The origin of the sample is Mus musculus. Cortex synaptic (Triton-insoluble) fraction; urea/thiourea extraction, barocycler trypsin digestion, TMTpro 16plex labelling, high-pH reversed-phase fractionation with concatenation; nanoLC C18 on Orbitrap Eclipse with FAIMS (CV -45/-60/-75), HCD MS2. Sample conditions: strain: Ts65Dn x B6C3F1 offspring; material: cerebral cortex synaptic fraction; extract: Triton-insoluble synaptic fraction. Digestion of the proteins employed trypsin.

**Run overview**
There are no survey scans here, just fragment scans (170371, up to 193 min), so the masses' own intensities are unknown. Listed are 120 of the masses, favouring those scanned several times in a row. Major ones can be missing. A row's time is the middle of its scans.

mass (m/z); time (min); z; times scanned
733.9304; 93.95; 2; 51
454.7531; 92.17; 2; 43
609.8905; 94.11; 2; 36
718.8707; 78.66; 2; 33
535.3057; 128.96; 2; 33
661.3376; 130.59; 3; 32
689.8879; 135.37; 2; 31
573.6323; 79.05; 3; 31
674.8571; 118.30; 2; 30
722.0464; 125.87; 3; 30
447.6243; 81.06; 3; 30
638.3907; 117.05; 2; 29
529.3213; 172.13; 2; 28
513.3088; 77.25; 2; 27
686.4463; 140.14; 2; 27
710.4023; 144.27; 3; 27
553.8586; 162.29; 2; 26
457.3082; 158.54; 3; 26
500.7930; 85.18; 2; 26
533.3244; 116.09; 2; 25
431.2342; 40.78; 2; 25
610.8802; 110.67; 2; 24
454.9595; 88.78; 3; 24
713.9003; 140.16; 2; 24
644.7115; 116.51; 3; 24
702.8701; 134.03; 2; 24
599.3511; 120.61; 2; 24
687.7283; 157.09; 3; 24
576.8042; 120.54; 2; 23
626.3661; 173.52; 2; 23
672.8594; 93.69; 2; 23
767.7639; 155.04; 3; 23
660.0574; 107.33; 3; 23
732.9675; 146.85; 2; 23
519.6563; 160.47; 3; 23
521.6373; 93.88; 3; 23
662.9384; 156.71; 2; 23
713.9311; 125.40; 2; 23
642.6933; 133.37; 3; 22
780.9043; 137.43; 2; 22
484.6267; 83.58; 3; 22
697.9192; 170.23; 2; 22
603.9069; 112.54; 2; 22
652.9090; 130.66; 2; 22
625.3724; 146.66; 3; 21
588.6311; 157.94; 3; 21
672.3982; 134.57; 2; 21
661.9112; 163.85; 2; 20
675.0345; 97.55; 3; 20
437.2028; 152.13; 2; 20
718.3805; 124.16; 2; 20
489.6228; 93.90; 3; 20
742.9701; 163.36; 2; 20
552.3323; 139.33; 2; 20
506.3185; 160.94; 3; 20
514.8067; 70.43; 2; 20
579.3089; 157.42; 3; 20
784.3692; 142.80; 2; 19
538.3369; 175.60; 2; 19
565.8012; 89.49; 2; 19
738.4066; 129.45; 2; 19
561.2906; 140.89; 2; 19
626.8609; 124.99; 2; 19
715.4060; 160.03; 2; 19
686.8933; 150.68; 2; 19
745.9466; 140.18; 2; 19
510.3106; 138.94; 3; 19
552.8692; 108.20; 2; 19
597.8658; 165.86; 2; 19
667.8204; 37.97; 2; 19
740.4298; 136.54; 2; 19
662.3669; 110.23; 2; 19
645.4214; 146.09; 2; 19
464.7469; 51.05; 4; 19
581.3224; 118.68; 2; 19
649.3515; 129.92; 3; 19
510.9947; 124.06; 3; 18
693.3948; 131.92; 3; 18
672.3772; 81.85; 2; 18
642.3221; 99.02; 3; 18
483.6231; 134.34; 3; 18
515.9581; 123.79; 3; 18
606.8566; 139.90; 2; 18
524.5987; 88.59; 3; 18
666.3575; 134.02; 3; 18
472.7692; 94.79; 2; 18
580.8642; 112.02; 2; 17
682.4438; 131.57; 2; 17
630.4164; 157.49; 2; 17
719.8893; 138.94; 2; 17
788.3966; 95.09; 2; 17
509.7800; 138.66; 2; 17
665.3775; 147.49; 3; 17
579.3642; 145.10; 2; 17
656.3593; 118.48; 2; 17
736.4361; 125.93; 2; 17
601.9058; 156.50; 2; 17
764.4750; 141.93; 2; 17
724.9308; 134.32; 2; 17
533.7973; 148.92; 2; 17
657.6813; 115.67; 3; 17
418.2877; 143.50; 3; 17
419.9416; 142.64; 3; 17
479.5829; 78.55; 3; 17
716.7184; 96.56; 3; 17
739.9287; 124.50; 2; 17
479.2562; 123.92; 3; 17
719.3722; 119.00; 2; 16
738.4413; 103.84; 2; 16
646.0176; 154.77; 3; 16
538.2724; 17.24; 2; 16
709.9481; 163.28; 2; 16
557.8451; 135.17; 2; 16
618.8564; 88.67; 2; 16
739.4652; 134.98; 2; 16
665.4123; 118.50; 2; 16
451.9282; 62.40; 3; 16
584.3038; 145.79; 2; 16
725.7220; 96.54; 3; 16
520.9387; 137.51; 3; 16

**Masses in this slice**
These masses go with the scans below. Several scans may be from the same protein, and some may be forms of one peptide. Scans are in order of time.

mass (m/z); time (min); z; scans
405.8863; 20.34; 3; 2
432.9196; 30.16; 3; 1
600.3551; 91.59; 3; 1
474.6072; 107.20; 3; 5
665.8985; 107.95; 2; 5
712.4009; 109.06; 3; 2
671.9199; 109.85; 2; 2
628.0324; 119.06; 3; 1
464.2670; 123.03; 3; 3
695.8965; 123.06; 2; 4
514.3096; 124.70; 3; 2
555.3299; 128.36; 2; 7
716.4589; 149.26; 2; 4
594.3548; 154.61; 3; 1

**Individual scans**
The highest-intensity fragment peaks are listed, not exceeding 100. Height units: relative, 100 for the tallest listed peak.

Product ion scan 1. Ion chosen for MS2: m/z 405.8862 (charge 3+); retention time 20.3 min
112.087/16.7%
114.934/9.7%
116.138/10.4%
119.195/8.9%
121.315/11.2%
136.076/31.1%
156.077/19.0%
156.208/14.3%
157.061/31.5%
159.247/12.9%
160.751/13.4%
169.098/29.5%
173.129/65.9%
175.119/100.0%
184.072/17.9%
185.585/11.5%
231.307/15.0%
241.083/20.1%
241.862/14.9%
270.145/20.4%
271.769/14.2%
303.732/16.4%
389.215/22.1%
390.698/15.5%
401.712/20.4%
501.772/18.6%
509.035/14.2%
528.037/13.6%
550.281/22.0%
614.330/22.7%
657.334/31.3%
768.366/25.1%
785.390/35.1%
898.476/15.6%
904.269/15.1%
First choice: unidentified

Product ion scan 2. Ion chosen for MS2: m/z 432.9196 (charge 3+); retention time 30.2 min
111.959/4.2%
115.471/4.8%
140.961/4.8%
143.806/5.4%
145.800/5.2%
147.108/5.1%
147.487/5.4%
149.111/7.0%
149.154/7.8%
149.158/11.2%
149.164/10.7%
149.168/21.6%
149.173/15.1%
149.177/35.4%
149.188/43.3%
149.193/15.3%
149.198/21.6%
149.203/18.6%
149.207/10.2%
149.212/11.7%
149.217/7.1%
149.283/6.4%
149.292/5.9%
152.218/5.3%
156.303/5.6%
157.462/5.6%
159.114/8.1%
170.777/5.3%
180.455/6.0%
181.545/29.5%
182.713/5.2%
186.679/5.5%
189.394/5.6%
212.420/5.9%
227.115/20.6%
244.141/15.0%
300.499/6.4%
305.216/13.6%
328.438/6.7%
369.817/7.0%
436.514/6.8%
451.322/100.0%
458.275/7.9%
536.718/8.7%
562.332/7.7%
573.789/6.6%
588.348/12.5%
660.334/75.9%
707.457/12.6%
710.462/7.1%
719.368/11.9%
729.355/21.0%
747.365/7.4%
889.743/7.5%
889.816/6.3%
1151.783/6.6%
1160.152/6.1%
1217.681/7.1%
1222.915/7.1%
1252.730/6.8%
First choice: SRLTSDSVK[TMTpro], probability 0.99
Protein: Pyruvate carboxylase, mitochondrial (Pc, Q05920)
Fragment matches:
ion	m/z
y1	451.32
b2	244.14
b4	458.28
b6	660.33
b7	747.37
b2-NH3	227.12
b7-H2O	729.36
a7	719.37
whole tag	305.22

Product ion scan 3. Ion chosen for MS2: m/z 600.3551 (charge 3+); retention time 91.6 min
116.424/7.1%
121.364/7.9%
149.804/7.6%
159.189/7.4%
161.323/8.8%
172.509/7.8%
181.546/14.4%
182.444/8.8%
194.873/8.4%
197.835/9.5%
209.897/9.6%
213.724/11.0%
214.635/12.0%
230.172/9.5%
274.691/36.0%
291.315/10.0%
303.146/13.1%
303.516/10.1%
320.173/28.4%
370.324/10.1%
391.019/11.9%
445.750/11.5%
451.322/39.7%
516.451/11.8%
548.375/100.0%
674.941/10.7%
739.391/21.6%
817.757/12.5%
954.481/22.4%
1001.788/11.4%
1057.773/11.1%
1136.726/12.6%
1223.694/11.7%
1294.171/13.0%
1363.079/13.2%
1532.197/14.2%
First choice: YRPPPQTNLLAPK[TMTpro], probability 0.85
Protein: Protein-tyrosine kinase 2-beta (Ptk2b, Q9QVP9)
Fragment matches:
ion	m/z
y1	451.32
y2	548.38
y2++	274.69
b2	320.17
b6	739.39
b8	954.48
b2-NH3	303.15

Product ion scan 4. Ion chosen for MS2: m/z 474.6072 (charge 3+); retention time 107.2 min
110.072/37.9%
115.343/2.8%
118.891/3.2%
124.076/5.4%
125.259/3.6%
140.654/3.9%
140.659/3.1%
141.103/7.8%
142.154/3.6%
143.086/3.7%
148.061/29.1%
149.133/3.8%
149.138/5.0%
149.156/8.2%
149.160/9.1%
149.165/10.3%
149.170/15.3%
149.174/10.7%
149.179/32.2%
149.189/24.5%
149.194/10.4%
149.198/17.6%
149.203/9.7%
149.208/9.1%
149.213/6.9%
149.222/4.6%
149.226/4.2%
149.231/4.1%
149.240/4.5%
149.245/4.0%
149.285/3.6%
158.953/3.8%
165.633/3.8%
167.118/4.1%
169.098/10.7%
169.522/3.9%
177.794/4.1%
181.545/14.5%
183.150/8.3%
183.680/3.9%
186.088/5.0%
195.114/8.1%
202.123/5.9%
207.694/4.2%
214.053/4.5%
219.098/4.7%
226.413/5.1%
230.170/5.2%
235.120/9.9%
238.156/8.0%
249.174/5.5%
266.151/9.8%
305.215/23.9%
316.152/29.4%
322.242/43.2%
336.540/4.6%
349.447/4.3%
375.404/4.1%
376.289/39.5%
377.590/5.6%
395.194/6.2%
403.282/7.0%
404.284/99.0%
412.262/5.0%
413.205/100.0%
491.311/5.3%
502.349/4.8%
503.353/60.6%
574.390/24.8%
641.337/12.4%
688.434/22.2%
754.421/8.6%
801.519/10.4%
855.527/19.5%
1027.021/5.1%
First choice: [TMTpro]-VVANLAHPPAE, probability 0.99
Protein: Protein-tyrosine kinase 2-beta (Ptk2b, Q9QVP9)
Fragment matches:
ion	m/z
y1	148.06
y2	219.10
y3	316.15
y4	413.21
b1	404.28
b2	503.35
b3	574.39
b4	688.43
b5	801.52
y4-H2O	395.19
b6-NH3	855.53
a1	376.29
int(PA-CO)	141.10
int(PP-CO)	167.12
int(PA)	169.10
int(AN)	186.09
int(PP)	195.11
int(HP)	235.12
int(PPA)	266.15
immonium H	110.07
whole tag	305.22

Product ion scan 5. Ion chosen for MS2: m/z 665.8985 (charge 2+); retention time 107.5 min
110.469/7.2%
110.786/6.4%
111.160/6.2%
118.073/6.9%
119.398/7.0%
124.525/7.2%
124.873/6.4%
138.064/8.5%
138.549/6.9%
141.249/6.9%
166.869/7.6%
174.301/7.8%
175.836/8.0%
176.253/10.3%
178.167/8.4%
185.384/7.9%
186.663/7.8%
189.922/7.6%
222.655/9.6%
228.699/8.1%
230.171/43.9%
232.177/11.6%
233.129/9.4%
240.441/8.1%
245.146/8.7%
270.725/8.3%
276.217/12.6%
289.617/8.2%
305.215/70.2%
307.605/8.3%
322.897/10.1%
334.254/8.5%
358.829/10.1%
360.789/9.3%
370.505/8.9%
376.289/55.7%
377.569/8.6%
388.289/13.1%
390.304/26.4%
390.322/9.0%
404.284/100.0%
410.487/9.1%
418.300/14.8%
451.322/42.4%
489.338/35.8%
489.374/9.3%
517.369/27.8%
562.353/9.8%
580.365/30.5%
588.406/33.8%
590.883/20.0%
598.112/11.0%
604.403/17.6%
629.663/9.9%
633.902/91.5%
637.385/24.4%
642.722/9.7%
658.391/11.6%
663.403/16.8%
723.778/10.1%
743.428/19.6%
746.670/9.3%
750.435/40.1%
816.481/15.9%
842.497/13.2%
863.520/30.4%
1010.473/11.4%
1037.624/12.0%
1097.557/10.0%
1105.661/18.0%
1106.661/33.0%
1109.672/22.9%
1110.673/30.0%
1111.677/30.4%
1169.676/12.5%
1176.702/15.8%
First choice: unidentified

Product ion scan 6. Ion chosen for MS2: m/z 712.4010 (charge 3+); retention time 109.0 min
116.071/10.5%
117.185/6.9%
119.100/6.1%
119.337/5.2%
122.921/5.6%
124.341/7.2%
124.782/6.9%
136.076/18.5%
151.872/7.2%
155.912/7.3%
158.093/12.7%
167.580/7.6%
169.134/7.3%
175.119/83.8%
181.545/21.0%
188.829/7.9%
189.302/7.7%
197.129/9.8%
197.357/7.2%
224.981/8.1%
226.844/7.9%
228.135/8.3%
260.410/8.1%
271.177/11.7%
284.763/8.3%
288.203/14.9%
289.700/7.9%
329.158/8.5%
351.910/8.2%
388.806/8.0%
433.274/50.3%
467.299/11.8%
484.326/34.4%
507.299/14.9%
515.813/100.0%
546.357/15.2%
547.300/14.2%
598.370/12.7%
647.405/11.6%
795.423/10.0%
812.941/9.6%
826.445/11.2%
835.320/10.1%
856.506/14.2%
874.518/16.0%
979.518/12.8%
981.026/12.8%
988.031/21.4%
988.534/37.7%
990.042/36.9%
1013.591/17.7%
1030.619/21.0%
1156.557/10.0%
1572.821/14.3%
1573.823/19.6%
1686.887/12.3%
First choice: [TMTpro]-QITQNTDYRLNPVLR, probability 0.99
Protein: Golgi apparatus protein 1 (Glg1, Q61543)
Fragment matches:
ion	m/z
y1	175.12
y2	288.20
y4	484.33
y5	598.37
y8	1030.62
y8++	515.81
y13++	795.42
b1	433.27
b2	546.36
b3	647.41
b11++	826.45
y1-NH3	158.09
y2-NH3	271.18
y4-NH3	467.30
y8-NH3	1013.59
y8-NH3++	507.30
y13-NH3	1572.82
int(PV-CO)	169.13
int(PV)	197.13
int(LN)	228.14
int(YRLN)	547.30
immonium Y	136.08
y13-NH3 iso1	1573.82

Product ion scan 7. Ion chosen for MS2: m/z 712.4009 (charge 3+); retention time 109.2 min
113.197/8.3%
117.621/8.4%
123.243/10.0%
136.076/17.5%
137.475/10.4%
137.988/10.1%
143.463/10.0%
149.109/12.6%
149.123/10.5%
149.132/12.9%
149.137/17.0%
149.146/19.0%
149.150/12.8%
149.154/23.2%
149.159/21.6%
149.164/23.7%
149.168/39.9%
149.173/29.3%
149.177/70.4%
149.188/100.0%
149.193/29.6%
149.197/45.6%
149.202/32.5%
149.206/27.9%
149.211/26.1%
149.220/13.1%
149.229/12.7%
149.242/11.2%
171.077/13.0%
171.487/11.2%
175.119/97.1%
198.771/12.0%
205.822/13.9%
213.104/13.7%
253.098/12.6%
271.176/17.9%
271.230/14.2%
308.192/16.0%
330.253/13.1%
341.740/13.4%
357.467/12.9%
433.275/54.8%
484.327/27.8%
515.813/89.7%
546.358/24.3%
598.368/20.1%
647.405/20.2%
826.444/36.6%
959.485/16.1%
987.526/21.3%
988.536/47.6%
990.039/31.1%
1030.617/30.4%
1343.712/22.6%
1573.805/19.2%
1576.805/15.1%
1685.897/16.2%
Same precursor as scan 6 and at about the same time. Shared peaks include scan 6's b2, b3, b11++, y1, y4, y5, y8 and y8++.
First choice: [TMTpro]-QITQNTDYRLNPVLR, probability 0.99
Protein: Golgi apparatus protein 1 (Glg1, Q61543)
Fragment matches:
ion	m/z
y1	175.12
y4	484.33
y5	598.37
y8	1030.62
y8++	515.81
b1	433.28
b2	546.36
b3	647.41
b11++	826.44
y2-NH3	271.18
y11-NH3	1343.71
y14-NH3	1685.90
immonium Y	136.08

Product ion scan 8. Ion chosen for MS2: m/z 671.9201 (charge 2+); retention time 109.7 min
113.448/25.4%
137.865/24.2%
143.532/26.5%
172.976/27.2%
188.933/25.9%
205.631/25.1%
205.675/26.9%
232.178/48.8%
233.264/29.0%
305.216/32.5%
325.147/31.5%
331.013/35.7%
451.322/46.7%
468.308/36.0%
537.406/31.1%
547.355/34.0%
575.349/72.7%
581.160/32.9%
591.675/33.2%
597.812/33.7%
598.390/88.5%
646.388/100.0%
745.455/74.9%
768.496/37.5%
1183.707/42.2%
First choice: [TMTpro]-GNVAVFK[TMTpro], probability 0.65
Protein: Nucleoside diphosphate kinase B (Dscaml1, Q8R4B4) (or a close relative), if the peptide is right
Fragment matches:
ion	m/z
y1	451.32
y2	598.39
y4	768.50
b3	575.35
b4	646.39
b5	745.46
a3	547.36
whole tag	305.22

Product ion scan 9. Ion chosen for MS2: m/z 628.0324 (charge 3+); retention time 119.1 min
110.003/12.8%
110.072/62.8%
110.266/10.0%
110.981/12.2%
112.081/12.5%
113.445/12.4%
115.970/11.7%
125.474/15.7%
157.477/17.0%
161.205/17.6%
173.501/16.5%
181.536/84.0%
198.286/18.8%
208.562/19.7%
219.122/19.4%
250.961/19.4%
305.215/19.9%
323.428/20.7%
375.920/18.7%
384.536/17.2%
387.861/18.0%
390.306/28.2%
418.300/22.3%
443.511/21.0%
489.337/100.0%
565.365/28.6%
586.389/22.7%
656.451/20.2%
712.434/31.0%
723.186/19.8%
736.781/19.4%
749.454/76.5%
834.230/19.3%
First choice: [TMTpro]-IAPYVAHNFNK[TMTpro], probability 0.80
Protein: Pyruvate carboxylase, mitochondrial (Pc, Q05920), if the peptide is right
Fragment matches:
ion	m/z
y2	565.37
y3	712.43
b1	418.30
b2	489.34
b3	586.39
b4	749.45
a1	390.31
immonium H	110.07
whole tag	305.22

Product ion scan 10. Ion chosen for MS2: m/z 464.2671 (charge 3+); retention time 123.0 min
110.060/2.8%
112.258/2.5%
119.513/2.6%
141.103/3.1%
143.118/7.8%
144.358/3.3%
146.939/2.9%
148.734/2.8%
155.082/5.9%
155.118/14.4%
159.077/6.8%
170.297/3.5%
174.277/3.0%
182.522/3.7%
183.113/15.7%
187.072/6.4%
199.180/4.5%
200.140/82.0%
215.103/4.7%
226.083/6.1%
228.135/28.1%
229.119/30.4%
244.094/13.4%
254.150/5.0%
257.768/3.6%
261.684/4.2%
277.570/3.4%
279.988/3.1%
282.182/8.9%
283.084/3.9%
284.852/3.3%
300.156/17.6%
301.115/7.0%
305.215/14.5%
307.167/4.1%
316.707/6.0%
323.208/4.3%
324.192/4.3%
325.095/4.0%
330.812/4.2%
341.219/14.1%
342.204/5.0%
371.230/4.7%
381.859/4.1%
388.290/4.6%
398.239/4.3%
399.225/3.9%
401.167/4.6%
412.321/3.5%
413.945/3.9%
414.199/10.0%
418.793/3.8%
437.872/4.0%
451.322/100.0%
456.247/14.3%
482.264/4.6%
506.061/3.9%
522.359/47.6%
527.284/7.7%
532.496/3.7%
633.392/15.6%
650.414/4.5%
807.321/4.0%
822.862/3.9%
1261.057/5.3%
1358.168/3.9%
First choice: NLLDAVDQAK[TMTpro], probability 0.99
Protein: Protein-tyrosine kinase 2-beta (Ptk2b, Q9QVP9)
Fragment matches:
ion	m/z
y1	451.32
y2	522.36
y2++	261.68
y3	650.41
b2	228.14
b3	341.22
b4	456.25
b5	527.28
y3-NH3	633.39
b3-H2O	323.21
b3-NH3	324.19
a2	200.14
int(DA-CO)	159.08
int(DA)	187.07
int(VD)	215.10
int(LD)	229.12
int(DQ)	244.09
int(LDA)	300.16
int(LLD)	342.20
int(LDAV)	399.23
int(DAVD)	401.17
int(AVDQ)	414.20
whole tag	305.22

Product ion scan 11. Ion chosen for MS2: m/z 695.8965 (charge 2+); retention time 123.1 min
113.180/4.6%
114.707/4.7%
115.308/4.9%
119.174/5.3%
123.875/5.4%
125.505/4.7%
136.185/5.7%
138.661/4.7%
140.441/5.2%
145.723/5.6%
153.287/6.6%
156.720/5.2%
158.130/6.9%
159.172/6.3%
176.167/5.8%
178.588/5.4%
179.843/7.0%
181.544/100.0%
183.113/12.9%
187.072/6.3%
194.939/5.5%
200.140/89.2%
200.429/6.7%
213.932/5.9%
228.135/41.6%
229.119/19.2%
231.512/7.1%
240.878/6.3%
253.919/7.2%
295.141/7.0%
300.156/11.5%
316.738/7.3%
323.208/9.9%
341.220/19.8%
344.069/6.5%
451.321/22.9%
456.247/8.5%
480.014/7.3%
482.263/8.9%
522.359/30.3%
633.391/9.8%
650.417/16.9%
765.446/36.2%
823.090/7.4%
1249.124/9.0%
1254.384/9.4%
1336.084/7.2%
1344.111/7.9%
The same neutral mass as scan 10, at another charge and at about the same time. Recurring here: scan 10's b2, b3, b4, y1, y2 and y3.
First choice: NLLDAVDQAK[TMTpro], probability 0.99
Protein: Protein-tyrosine kinase 2-beta (Ptk2b, Q9QVP9)
Fragment matches:
ion	m/z
y1	451.32
y2	522.36
y3	650.42
y4	765.45
b2	228.14
b3	341.22
b4	456.25
y3-NH3	633.39
b3-H2O	323.21
a2	200.14
int(DA)	187.07
int(LD)	229.12
int(LDA)	300.16

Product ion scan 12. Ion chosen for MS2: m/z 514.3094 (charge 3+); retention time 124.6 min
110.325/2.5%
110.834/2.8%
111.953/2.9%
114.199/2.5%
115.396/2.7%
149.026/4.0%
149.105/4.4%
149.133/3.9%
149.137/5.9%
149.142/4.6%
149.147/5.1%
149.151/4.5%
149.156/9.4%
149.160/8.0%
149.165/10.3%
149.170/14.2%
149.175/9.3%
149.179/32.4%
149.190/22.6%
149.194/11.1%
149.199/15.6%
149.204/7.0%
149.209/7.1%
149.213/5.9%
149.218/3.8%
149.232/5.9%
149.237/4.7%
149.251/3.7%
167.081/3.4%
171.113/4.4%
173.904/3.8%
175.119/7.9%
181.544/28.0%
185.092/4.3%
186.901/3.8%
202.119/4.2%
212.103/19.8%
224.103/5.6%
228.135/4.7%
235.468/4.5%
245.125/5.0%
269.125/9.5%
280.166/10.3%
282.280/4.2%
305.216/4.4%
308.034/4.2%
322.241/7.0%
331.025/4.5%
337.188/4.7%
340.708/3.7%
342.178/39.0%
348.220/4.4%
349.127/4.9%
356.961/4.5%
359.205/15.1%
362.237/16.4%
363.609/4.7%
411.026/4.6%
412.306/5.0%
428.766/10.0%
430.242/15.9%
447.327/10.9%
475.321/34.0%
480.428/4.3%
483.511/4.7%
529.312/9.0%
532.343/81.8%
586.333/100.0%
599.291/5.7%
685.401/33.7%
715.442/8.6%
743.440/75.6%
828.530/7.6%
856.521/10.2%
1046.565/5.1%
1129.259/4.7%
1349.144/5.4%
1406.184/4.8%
First choice: [TMTpro]-GLGPNLVGVAPSR, probability 0.99
Protein: Solute carrier family 25 member 33 (Slc25a33, Q3TZX3) (or a close relative)
Fragment matches:
ion	m/z
y1	175.12
y3	359.21
y4	430.24
y5	529.31
y6	586.33
y7	685.40
b1	362.24
b2	475.32
b3	532.34
b5	743.44
b6	856.52
y2-NH3	245.13
y3-NH3	342.18
a2	447.33
a5	715.44
a6	828.53
int(PS-H2O)	167.08
int(LG)	171.11
int(PS)	185.09
int(PN)	212.10
int(NL)	228.14
int(GPN)	269.13
whole tag	305.22

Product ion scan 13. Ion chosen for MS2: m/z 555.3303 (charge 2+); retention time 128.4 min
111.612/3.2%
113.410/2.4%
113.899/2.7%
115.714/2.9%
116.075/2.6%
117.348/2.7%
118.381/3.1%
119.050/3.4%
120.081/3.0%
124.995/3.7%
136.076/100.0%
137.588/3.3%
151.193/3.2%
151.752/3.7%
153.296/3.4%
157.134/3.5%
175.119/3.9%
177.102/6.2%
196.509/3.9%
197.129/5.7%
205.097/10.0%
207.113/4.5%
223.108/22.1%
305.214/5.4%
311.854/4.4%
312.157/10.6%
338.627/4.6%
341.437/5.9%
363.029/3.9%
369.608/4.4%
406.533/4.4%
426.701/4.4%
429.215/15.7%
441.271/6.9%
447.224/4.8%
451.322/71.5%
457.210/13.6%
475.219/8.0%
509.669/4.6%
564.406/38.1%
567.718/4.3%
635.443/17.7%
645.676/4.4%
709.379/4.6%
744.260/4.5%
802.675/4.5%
First choice: no confident match

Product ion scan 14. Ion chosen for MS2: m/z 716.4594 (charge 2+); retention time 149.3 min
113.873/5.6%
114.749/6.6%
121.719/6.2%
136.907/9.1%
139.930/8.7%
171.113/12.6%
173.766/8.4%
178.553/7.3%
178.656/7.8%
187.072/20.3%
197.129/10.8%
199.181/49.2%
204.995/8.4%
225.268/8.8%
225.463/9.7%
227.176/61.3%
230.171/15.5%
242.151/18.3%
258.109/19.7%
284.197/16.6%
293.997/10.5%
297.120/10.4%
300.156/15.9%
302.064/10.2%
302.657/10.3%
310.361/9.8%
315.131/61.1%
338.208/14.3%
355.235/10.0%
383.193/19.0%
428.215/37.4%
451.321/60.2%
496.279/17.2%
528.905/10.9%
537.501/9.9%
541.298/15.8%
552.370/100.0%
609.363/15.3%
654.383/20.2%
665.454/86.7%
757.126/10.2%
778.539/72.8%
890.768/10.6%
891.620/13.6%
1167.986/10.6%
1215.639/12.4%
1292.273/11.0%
First choice: LLGEQIILTK[TMTpro], probability 0.99
Protein: Protein PET117 homolog, mitochondrial (Pet117, P0DJF2)
Fragment matches:
ion	m/z
y1	451.32
y2	552.37
y3	665.45
y4	778.54
y5	891.62
b2	227.18
b3	284.20
b5	541.30
b6	654.38
a2	199.18
int(LG)	171.11
int(GE)	187.07
int(QI)	242.15
int(EQ)	258.11
int(GEQ-H2O)	297.12
int(LGE)	300.16
int(GEQ)	315.13
int(QII)	355.24
int(LGEQ)	428.22

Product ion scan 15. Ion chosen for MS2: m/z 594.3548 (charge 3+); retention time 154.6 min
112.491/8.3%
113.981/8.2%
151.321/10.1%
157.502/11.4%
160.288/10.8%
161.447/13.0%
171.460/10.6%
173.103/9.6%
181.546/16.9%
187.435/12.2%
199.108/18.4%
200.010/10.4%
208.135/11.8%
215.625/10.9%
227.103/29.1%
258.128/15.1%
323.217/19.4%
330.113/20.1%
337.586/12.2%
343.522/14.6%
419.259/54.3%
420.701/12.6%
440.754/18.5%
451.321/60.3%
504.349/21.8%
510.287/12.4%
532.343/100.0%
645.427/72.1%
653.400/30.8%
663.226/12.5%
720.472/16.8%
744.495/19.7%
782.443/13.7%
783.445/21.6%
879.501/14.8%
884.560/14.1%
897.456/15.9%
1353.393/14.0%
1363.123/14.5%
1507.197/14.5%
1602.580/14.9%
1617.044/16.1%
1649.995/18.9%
First choice: [TMTpro]-NILVASPECVK[TMTpro], probability 0.99
Protein: Protein-tyrosine kinase 2-beta (Ptk2b, Q9QVP9)
Fragment matches:
ion	m/z
y1	451.32
y3	653.40
y4	782.44
y5	879.50
b1	419.26
b2	532.34
b3	645.43
b4	744.50
b6-H2O	884.56
a2	504.35
int(PE-CO)	199.11
int(PE)	227.10
int(PEC)	330.11

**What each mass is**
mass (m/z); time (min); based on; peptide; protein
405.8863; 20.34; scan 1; not assigned; -
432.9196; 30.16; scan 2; SRLTSDSVK[TMTpro]; Pc
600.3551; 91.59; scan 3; YRPPPQTNLLAPK[TMTpro]; Ptk2b
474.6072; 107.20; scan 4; [TMTpro]-VVANLAHPPAE; Ptk2b
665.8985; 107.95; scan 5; not assigned; -
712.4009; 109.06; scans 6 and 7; [TMTpro]-QITQNTDYRLNPVLR; Glg1
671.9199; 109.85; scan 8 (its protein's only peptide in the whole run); [TMTpro]-GNVAVFK[TMTpro] (uncertain); Dscaml1 (or a close relative), if the peptide is right (rests on one peptide)
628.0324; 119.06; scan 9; [TMTpro]-IAPYVAHNFNK[TMTpro] (uncertain); Pc, if the peptide is right
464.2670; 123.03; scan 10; NLLDAVDQAK[TMTpro]; Ptk2b
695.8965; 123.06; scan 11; NLLDAVDQAK[TMTpro]; Ptk2b
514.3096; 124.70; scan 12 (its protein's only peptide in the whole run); [TMTpro]-GLGPNLVGVAPSR; Slc25a33 (or a close relative) (rests on one peptide)
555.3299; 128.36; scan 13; not assigned; -
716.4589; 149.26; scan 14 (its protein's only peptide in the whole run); LLGEQIILTK[TMTpro]; Pet117 (rests on one peptide)
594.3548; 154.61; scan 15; [TMTpro]-NILVASPECVK[TMTpro]; Ptk2b

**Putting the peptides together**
- Scans 3, 4, 10, 11 and 15: 4 peptides of Protein-tyrosine kinase 2-beta (Ptk2b, Q9QVP9). These scans cover residues 554-564, 722-734 and 989-1009 of its 1009 residues.